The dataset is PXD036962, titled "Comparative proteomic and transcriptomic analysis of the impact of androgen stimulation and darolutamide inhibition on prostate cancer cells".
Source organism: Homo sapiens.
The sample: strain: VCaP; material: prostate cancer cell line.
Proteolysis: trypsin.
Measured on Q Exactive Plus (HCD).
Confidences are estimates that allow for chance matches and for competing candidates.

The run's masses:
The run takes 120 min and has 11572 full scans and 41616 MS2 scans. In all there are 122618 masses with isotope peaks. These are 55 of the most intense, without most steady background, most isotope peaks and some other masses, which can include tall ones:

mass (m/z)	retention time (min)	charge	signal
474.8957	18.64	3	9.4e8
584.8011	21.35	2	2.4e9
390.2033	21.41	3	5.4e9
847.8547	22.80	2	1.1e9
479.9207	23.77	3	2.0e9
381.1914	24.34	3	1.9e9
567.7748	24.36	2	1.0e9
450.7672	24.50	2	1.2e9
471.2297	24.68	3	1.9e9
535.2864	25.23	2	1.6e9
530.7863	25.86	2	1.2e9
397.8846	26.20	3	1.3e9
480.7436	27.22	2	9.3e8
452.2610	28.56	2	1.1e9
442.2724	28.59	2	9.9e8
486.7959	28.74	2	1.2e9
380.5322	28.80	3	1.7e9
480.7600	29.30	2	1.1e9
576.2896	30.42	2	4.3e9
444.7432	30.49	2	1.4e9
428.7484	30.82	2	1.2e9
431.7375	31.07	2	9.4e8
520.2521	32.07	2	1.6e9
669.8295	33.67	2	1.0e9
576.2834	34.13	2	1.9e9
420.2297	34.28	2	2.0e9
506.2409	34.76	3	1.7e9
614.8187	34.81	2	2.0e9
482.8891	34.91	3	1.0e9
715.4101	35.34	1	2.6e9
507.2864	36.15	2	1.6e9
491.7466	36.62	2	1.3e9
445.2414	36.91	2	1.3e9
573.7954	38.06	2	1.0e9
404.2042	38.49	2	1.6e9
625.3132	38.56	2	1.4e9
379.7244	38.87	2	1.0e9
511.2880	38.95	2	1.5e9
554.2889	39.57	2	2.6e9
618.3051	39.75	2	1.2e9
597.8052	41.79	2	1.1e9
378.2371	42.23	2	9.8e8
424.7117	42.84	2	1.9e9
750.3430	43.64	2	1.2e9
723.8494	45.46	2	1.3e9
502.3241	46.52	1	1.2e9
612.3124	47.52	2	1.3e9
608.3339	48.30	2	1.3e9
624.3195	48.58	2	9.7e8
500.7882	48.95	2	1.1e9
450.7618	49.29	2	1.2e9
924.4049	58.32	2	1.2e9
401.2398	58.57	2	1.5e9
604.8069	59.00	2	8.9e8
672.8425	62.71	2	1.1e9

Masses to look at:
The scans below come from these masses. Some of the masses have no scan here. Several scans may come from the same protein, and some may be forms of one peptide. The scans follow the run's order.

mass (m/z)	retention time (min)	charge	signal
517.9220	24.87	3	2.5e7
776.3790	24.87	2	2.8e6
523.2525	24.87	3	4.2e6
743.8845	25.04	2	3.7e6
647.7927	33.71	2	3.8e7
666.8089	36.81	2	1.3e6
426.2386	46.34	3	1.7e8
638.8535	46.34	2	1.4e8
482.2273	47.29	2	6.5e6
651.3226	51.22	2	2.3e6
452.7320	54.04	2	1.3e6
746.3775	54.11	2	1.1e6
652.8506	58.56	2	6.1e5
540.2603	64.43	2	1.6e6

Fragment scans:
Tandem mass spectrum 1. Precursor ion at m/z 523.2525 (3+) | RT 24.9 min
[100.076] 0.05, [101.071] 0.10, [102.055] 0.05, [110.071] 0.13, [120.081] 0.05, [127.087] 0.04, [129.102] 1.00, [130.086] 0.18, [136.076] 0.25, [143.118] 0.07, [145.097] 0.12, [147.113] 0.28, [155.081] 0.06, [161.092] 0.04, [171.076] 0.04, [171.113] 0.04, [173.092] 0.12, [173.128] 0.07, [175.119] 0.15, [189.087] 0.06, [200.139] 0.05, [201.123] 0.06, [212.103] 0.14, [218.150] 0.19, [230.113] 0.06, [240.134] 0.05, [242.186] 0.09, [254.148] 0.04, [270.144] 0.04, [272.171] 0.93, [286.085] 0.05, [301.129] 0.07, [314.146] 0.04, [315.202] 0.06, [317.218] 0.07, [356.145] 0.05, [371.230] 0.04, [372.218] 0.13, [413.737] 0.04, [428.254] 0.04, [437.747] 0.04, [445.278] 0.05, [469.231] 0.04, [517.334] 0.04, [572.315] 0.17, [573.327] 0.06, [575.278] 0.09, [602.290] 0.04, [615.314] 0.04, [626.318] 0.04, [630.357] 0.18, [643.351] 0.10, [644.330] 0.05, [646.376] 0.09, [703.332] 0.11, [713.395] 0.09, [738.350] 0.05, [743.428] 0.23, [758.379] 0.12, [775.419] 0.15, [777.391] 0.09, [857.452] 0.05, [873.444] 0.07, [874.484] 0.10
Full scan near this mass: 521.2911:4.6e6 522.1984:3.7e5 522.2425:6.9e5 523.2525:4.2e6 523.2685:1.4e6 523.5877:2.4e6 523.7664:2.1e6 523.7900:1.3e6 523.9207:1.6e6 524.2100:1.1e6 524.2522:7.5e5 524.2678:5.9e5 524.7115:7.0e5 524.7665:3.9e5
Sequence: LKEGDTM[Oxidation]M[Oxidation]GQQVAK
Conf.: secure, 99%
From: Prostaglandin reductase 1 (PTGR1, Q14914)
Assignments: 147.113 = y1, 218.150 = y2, 317.218 = y3, 445.278 = y4, 630.357 = y6, 777.391 = y7, 242.186 = b2, 371.230 = b3, 428.254 = b4, 644.330 = b6, 129.102 = y1-18, 130.086 = y1-17, 200.139 = y2-18, 201.123 = y2-17, 713.395 = y7-64, 626.318 = b6-18, 101.071 = immonium Q, 102.055 = immonium E
Probable second peptide in the scan: STVDAPTAAGR [z=2] - 175.119 = y1, 189.087 = b2, 572.315 = y6, 643.351 = y7, 758.379 = y8, 857.452 = y9

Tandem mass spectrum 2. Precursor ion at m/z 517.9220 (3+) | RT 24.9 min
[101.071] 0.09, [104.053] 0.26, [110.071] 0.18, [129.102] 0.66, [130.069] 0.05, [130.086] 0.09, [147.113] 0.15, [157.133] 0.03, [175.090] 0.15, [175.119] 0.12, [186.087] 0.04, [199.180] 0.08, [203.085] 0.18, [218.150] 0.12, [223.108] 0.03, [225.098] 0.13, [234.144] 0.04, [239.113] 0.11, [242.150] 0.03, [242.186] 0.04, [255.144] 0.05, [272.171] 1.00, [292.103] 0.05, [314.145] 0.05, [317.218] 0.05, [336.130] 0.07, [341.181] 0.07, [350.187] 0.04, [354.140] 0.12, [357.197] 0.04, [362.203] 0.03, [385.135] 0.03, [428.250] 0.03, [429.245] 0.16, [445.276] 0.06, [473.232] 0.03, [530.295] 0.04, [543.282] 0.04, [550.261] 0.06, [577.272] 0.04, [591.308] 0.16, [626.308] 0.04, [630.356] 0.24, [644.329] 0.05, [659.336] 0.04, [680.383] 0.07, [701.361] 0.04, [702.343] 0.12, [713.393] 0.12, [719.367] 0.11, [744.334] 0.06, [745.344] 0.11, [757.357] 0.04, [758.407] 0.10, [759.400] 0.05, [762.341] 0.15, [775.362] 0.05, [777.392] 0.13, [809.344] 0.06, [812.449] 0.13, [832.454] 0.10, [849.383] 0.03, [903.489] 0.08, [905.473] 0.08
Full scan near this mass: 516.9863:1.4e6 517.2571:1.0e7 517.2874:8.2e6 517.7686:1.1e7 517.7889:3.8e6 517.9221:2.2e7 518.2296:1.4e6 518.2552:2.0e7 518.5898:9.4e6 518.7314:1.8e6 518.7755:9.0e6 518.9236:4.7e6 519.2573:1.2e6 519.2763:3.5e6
Compared with scan 1, the neutral mass is about 15.99 Da lighter. Recurring here: scan 1's b4, b6, y1, y2, y3, y4, y6 and y7.
Sequence: LKEGDTMM[Oxidation]GQQVAK
Conf.: secure, 99%
From: Prostaglandin reductase 1 (PTGR1, Q14914)
Assignments: 147.113 = y1, 218.150 = y2, 317.218 = y3, 445.276 = y4, 630.356 = y6, 777.392 = y7, 242.186 = b2, 428.250 = b4, 543.282 = b5, 644.329 = b6, 775.362 = b7, 129.102 = y1-18, 130.086 = y1-17, 713.393 = y7-64, 626.308 = b6-18, 757.357 = b7-18, 314.145 = internal-GQQ, 101.071 = immonium Q, 104.053 = immonium M

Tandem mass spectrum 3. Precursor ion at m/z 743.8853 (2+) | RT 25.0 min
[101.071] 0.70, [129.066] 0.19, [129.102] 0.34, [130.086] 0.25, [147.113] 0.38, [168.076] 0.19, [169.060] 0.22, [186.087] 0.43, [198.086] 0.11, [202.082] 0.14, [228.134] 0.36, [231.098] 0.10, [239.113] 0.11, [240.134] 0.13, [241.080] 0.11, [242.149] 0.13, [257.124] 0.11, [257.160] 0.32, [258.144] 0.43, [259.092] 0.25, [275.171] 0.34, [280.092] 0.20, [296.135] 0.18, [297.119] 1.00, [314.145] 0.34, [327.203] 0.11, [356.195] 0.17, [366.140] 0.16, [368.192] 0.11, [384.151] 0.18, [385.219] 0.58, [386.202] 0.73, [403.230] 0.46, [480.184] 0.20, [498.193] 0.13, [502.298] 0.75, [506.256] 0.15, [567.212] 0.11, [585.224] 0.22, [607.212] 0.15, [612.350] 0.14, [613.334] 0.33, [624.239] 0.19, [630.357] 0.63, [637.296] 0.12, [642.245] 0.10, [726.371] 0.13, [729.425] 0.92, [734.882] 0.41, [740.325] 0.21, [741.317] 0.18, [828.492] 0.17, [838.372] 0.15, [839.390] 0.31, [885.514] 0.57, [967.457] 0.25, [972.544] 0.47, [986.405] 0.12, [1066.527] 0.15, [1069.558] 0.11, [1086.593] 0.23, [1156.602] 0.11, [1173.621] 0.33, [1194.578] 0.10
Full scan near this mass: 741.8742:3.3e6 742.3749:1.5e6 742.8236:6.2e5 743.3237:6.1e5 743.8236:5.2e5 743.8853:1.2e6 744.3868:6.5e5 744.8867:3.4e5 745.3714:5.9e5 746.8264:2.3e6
Sequence: QGQSNSGVVQVQQK
Conf.: secure, 99%
From: Nucleosome-remodeling factor subunit BPTF (BPTF, Q12830)
Assignments: 147.113 = y1, 275.171 = y2, 403.230 = y3, 502.298 = y4, 630.357 = y5, 729.425 = y6, 828.492 = y7, 885.514 = y8, 972.544 = y9, 1086.593 = y10, 1173.621 = y11, 186.087 = b2, 314.145 = b3, 129.102 = y1-18, 130.086 = y1-17, 257.160 = y2-18, 258.144 = y2-17, 385.219 = y3-18, 386.202 = y3-17, 613.334 = y5-17, 1069.558 = y10-17, 1156.602 = y11-17, 168.076 = b2-18, 169.060 = b2-17, 296.135 = b3-18, 297.119 = b3-17, 384.151 = b4-17, 498.193 = b5-17, 585.224 = b6-17, 642.245 = b7-17, 740.325 = b8-18, 741.317 = b8-17, 967.457 = b10-18, 1066.527 = b11-18, 1194.578 = b12-18, 101.071 = a1, 734.882 = p-18^2+, 202.082 = internal-SN, 228.134 = internal-VQ, 257.124 = internal-QQ, 327.203 = internal-VVQ, 356.195 = internal-QVQ

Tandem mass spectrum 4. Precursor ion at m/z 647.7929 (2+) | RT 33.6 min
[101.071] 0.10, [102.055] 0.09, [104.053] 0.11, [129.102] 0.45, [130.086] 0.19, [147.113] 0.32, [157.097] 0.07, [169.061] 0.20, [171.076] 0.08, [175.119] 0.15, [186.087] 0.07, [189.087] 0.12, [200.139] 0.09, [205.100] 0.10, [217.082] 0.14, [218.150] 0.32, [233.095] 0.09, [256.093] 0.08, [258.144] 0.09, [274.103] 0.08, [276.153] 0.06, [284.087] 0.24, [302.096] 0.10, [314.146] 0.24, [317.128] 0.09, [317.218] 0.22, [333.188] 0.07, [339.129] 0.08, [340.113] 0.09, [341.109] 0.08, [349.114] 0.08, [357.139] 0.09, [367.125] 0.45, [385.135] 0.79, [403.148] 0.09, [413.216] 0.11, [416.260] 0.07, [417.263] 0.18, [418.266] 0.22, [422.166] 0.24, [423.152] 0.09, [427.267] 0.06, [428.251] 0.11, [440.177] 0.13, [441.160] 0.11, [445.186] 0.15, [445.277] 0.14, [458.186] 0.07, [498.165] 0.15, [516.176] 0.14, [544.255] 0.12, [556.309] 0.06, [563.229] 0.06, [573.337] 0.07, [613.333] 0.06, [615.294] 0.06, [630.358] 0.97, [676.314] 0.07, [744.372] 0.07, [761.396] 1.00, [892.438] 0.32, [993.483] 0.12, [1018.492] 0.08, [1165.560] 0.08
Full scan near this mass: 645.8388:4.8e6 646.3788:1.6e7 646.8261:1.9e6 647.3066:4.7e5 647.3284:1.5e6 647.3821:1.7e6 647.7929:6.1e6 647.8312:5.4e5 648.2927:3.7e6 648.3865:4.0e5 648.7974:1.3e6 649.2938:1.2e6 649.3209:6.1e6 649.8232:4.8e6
Compared with scan 2, this peptide measures about 257.17 Da lighter. Recurring here: scan 2's y1, y2, y3, y4 and y6.
Sequence: EGDTMMGQQVAK
Conf.: secure, 99%
From: Prostaglandin reductase 1 (PTGR1, Q14914)
Assignments: 147.113 = y1, 218.150 = y2, 317.218 = y3, 445.277 = y4, 573.337 = y5, 630.358 = y6, 761.396 = y7, 892.438 = y8, 993.483 = y9, 302.096 = b3, 403.148 = b4, 129.102 = y1-18, 130.086 = y1-17, 200.139 = y2-18, 427.267 = y4-18, 428.251 = y4-17, 556.309 = y5-17, 613.333 = y6-17, 744.372 = y7-17, 169.061 = b2-18, 284.087 = b3-18, 385.135 = b4-18, 516.176 = b5-18, 102.055 = a1, 274.103 = a3, 186.087 = internal-GQ, 189.087 = internal-DT-28, 205.100 = internal-TM-28, 217.082 = internal-DT, 233.095 = internal-TM, 314.146 = internal-GQQ, 317.128 = internal-MGQ, 413.216 = internal-GQQV, 445.186 = internal-MGQQ, 101.071 = immonium Q, 104.053 = immonium M

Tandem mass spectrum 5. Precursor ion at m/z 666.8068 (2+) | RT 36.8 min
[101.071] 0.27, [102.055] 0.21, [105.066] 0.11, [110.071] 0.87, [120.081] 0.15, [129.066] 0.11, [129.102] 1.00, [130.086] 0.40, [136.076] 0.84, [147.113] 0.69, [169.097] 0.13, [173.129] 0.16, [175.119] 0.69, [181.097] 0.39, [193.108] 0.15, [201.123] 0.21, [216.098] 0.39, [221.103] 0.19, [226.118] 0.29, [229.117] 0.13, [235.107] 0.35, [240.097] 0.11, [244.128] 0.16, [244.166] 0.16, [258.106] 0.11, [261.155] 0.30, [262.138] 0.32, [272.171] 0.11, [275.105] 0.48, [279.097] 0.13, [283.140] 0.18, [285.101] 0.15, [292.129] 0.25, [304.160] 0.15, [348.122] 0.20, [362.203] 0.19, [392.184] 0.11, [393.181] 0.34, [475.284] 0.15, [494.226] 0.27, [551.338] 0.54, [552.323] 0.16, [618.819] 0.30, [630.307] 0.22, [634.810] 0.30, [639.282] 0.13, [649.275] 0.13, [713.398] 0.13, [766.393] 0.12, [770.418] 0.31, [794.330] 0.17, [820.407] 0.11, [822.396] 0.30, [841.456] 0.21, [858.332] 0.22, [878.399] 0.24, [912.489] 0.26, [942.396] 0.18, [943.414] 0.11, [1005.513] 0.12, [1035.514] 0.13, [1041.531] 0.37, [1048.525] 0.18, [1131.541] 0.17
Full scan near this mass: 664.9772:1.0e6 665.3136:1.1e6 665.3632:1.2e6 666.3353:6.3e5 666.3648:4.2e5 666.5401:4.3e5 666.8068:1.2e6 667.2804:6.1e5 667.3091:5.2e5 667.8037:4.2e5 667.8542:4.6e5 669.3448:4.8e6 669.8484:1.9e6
Sequence: HM[Oxidation]DITEDLTNK
Conf.: secure, 99%
From: Nucleosome-remodeling factor subunit BPTF (BPTF, Q12830)
Assignments: 147.113 = y1, 261.155 = y2, 362.203 = y3, 475.284 = y4, 820.407 = y7, 1048.525 = y9, 285.101 = b2, 858.332 = b7, 129.102 = y1-18, 130.086 = y1-17, 244.128 = y2-17, 221.103 = b2-64, 794.330 = b7-64, 634.810 = p-64^2+, 102.055 = immonium E, 110.071 = immonium H

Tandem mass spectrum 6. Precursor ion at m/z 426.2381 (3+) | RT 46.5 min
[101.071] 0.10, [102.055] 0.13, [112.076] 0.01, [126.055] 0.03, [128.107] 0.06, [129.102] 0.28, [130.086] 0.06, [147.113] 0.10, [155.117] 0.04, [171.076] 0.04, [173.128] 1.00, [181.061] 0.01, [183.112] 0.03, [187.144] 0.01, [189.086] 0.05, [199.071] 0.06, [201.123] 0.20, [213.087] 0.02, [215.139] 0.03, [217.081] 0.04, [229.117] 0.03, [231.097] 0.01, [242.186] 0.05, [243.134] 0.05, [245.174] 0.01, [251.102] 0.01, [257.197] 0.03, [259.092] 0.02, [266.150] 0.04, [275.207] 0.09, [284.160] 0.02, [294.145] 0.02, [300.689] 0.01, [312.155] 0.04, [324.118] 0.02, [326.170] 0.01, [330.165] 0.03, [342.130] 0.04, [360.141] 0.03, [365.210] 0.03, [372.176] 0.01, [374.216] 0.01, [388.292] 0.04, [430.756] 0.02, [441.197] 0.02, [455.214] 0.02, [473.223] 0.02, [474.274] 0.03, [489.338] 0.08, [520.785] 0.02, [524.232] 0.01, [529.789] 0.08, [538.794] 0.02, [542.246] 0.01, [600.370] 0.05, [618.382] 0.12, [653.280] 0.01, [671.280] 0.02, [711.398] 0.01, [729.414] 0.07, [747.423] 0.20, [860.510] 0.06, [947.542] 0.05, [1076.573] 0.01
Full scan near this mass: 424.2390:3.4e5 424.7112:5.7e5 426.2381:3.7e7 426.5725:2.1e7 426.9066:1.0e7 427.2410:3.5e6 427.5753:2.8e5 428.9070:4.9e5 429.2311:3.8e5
Sequence: TVESLEETLKK
Conf.: secure, 99%
From: Prostaglandin reductase 1 (PTGR1, Q14914)
Assignments: 147.113 = y1, 275.207 = y2, 388.292 = y3, 489.338 = y4, 245.174 = y4^2+, 618.382 = y5, 747.423 = y6, 374.216 = y6^2+, 860.510 = y7, 430.756 = y7^2+, 947.542 = y8, 474.274 = y8^2+, 1076.573 = y9, 538.794 = y9^2+, 201.123 = b2, 330.165 = b3, 129.102 = y1-18, 130.086 = y1-17, 257.197 = y2-18, 600.370 = y5-18, 300.689 = y5-18^2+, 729.414 = y6-18, 365.210 = y6-18^2+, 529.789 = y9-18^2+, 183.112 = b2-18, 312.155 = b3-18, 173.128 = a2, 187.144 = internal-TL-28, 189.086 = internal-ES-28, 199.071 = internal-ES-18, 213.087 = internal-ET-18, 215.139 = internal-TL, 217.081 = internal-ES, 229.117 = internal-VE, 231.097 = internal-ET, 242.186 = internal-LK, 243.134 = internal-LE, 259.092 = internal-EE, 342.130 = internal-EET-18, 360.141 = internal-EET, 372.176 = internal-LEE, 473.223 = internal-LEET, 102.055 = immonium E

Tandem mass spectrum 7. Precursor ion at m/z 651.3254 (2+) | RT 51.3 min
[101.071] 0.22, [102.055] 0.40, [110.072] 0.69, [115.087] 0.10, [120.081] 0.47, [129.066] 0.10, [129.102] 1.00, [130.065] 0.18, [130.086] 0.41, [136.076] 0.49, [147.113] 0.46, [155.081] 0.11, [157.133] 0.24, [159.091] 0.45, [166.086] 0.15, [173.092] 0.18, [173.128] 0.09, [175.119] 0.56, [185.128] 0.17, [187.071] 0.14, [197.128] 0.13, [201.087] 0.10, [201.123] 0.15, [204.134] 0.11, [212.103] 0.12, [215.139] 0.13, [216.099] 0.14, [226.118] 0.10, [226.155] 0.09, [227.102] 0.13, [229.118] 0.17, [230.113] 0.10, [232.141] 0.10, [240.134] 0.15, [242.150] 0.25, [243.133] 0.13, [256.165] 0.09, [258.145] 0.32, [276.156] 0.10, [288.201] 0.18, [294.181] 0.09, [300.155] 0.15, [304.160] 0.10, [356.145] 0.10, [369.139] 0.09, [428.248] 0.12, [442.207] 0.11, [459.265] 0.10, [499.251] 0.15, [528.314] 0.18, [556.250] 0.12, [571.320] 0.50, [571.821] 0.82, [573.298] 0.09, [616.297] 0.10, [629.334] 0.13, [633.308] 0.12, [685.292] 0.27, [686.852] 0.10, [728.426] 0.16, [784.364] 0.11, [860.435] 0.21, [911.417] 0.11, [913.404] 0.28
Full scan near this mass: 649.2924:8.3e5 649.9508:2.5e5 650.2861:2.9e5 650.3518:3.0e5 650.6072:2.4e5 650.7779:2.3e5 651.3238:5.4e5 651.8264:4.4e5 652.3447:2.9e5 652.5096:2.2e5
Sequence: [Formyl]-LYHNEVEIEK
Conf.: favoured, 80%
From: Structural maintenance of chromosomes protein 1A (SMC1A, Q14683), if the peptide is right
Assignments: 147.113 = y1, 276.156 = y2, 860.435 = y7, 499.251 = y8^2+, 442.207 = b3, 556.250 = b4, 685.292 = b5, 784.364 = b6, 913.404 = b7, 129.102 = y1-18, 130.086 = y1-17, 258.145 = y2-18, 102.055 = immonium E, 110.072 = immonium H, 136.076 = immonium Y

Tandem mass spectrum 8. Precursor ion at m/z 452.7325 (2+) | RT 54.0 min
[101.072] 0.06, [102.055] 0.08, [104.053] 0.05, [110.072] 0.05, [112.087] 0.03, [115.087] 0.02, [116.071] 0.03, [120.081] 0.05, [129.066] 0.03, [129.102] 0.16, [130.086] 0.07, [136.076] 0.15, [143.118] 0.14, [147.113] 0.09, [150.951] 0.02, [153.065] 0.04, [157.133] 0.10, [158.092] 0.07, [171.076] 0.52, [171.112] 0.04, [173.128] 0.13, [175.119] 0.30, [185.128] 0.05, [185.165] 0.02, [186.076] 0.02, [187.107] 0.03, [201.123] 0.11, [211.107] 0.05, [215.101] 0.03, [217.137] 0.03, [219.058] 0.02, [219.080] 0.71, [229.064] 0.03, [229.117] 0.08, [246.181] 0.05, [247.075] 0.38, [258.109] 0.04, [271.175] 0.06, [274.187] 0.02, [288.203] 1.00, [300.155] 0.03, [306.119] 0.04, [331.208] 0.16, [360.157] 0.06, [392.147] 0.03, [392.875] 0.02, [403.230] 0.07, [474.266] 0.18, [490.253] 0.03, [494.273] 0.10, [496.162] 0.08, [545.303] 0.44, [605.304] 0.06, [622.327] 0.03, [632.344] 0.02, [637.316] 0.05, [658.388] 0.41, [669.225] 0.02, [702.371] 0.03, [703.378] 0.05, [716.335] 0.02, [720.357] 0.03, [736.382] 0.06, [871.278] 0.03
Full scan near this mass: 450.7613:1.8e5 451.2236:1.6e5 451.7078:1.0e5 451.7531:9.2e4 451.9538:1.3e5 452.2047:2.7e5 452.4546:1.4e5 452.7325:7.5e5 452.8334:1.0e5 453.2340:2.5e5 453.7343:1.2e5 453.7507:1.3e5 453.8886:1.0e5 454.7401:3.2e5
Sequence: DMLAADLR
Conf.: secure, 99%
From: Protein mono-ADP-ribosyltransferase PARP16 (PARP16, Q8N5Y8)
Assignments: 175.119 = y1, 288.203 = y2, 403.230 = y3, 474.266 = y4, 545.303 = y5, 658.388 = y6, 247.075 = b2, 360.157 = b3, 158.092 = y1-17, 271.175 = y2-17, 229.064 = b2-18, 219.080 = a2, 157.133 = internal-LA-28, 185.128 = internal-LA, 201.123 = internal-DL-28, 229.117 = internal-DL, 258.109 = internal-AAD, 300.155 = internal-ADL, 104.053 = immonium M, 112.087 = immonium R-17

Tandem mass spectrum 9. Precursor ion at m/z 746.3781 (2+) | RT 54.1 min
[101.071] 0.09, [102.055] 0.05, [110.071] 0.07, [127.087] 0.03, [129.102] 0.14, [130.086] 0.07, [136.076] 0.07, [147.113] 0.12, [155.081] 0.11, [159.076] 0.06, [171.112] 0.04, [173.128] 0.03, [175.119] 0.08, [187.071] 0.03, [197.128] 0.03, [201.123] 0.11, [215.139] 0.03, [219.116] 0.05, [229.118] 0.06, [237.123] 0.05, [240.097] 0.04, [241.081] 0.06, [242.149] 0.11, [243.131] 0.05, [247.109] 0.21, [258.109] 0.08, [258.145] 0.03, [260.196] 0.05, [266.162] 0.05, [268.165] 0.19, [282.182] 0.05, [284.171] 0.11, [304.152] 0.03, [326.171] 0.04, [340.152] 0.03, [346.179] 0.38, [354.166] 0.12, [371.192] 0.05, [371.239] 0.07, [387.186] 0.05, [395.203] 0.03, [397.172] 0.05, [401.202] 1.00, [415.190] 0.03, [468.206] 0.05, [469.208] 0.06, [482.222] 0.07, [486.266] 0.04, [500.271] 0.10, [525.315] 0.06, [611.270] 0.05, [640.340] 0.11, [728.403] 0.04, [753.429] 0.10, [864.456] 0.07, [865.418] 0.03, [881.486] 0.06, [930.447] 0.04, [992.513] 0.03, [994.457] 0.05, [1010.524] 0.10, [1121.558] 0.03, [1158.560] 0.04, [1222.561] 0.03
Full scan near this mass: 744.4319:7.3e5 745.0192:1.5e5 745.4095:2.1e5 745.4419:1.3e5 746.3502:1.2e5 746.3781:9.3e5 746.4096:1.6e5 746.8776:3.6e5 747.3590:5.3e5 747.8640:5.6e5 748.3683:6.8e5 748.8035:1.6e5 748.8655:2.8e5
Sequence: [Gln->pyro-Glu]-QELQEQLDLQHK
Conf.: secure, 99%
From: Mitotic spindle assembly checkpoint protein MAD1 (MAD1L1, Q9Y6D9)
Assignments: 147.113 = y1, 284.171 = y2, 525.315 = y4, 640.340 = y5, 753.429 = y6, 881.486 = y7, 1010.524 = y8, 241.081 = b2, 354.166 = b3, 482.222 = b4, 611.270 = b5, 129.102 = y1-18, 130.086 = y1-17, 266.162 = y2-18, 395.203 = y3-17, 864.456 = y7-17, 992.513 = y8-18, 1121.558 = y9-17, 326.171 = a3, 371.192 = internal-ELQ, 101.071 = immonium Q, 102.055 = immonium E, 110.071 = immonium H

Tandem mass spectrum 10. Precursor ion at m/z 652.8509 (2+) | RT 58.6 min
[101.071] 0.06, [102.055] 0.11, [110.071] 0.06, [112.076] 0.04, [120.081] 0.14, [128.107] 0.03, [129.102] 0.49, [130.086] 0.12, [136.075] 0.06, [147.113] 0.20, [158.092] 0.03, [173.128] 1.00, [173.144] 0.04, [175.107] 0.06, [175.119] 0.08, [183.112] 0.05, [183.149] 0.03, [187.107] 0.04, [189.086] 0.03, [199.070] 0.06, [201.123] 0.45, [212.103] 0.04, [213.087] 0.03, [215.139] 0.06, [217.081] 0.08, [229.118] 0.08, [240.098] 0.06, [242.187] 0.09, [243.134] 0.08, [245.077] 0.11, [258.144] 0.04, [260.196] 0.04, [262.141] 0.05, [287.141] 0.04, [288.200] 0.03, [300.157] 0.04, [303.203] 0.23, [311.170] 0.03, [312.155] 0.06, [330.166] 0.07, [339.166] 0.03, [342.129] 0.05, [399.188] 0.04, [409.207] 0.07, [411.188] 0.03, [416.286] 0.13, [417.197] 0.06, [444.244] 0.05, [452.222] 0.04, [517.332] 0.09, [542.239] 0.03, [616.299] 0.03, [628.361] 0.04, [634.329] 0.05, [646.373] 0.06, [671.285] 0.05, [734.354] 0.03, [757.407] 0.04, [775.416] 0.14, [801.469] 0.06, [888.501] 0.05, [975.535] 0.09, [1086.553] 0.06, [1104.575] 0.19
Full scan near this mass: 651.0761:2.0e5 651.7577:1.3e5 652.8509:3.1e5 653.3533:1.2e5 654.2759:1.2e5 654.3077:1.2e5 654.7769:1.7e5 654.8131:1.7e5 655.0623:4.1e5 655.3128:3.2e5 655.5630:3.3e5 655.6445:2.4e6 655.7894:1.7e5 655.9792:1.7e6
Against scan 6, this peptide measures about 27.99 Da heavier. Shared peaks include that scan's b2, b3 and y1. Shifted by that mass: that scan's y2 to 303.203, y3 to 416.286, y4 to 517.332, y5 to 646.373, y6 to 775.416.
Sequence: TVESLEETLK[Formyl]K
Conf.: probable, 90%
From: Prostaglandin reductase 1 (PTGR1, Q14914)
Assignments: 147.113 = y1, 303.203 = y2, 416.286 = y3, 517.332 = y4, 646.373 = y5, 775.416 = y6, 888.501 = y7, 975.535 = y8, 1104.575 = y9, 201.123 = b2, 330.166 = b3, 417.197 = b4, 129.102 = y1-18, 130.086 = y1-17, 628.361 = y5-18, 757.407 = y6-18, 1086.553 = y9-18, 183.112 = b2-18, 312.155 = b3-18, 399.188 = b4-18, 173.128 = a2, 189.086 = internal-ES-28, 199.070 = internal-ES-18, 215.139 = internal-TL, 217.081 = internal-ES, 229.118 = internal-VE, 243.134 = internal-LE, 102.055 = immonium E

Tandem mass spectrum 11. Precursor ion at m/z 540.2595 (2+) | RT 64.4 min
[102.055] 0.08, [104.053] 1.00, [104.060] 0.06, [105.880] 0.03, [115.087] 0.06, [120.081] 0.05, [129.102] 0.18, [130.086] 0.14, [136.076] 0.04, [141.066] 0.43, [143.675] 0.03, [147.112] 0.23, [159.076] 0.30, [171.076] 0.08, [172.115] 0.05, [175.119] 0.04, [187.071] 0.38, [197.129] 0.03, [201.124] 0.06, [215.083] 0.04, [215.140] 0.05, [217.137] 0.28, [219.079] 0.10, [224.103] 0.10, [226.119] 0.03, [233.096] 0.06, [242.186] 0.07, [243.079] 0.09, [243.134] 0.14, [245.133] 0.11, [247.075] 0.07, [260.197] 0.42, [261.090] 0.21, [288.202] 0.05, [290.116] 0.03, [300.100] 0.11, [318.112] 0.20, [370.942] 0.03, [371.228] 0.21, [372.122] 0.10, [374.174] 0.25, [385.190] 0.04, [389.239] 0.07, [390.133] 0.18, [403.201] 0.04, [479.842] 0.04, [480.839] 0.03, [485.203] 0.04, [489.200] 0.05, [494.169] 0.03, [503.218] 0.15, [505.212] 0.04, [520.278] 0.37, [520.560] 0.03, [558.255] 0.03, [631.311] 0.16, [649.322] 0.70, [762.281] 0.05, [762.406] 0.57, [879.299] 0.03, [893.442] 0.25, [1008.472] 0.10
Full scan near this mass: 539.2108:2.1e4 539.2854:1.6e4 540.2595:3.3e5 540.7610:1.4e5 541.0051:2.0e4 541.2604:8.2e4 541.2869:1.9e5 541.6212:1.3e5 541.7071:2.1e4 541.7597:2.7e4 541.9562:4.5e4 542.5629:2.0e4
Sequence: ADMLEMELK
Conf.: secure, 99%
From: Mitotic spindle assembly checkpoint protein MAD1 (MAD1L1, Q9Y6D9)
Assignments: 147.112 = y1, 260.197 = y2, 389.239 = y3, 520.278 = y4, 649.322 = y5, 762.406 = y6, 893.442 = y7, 1008.472 = y8, 187.071 = b2, 318.112 = b3, 129.102 = y1-18, 130.086 = y1-17, 242.186 = y2-18, 371.228 = y3-18, 631.311 = y5-18, 300.100 = b3-18, 159.076 = a2, 290.116 = a3, 215.140 = internal-LE-28, 217.137 = internal-ML-28, 219.079 = internal-DM-28, 233.096 = internal-EM-28, 243.079 = internal-EM-18, 243.134 = internal-LE, 245.133 = internal-ML, 247.075 = internal-DM, 261.090 = internal-EM, 372.122 = internal-EME-18, 374.174 = internal-MLE, 390.133 = internal-EME, 489.200 = internal-DMLE, 503.218 = internal-LEME, 505.212 = internal-MLEM, 102.055 = immonium E, 104.053 = immonium M

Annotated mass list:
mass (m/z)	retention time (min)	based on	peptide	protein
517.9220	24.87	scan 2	LKEGDTMM[Oxidation]GQQVAK	PTGR1
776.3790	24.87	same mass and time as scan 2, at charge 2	LKEGDTMM[Oxidation]GQQVAK	PTGR1
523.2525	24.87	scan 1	LKEGDTM[Oxidation]M[Oxidation]GQQVAK	PTGR1
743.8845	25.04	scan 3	QGQSNSGVVQVQQK	BPTF
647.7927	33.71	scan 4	EGDTMMGQQVAK	PTGR1
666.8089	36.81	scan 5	HM[Oxidation]DITEDLTNK	BPTF
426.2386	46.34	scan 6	TVESLEETLKK	PTGR1
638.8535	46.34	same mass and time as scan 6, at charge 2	TVESLEETLKK	PTGR1
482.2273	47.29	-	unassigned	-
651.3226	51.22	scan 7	[Formyl]-LYHNEVEIEK (uncertain)	SMC1A, if the peptide is right
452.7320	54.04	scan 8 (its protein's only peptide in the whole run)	DMLAADLR	PARP16 (rests on one peptide)
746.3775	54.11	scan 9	[Gln->pyro-Glu]-QELQEQLDLQHK	MAD1L1
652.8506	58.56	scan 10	TVESLEETLK[Formyl]K	PTGR1
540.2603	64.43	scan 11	ADMLEMELK	MAD1L1

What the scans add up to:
- Scans 1, 2, 4, 6 and 10: 3 peptides of Prostaglandin reductase 1 (PTGR1, Q14914). These scans cover residues 57-70 and 195-205 of its 329 residues.
- Scans 3 and 5: 2 peptides of Nucleosome-remodeling factor subunit BPTF (BPTF, Q12830). These scans cover residues 530-540 and 2120-2133 of its 3046 residues.
- Scans 9 and 11: 2 peptides of Mitotic spindle assembly checkpoint protein MAD1 (MAD1L1, Q9Y6D9). These scans cover residues 188-199 and 470-478 of its 718 residues.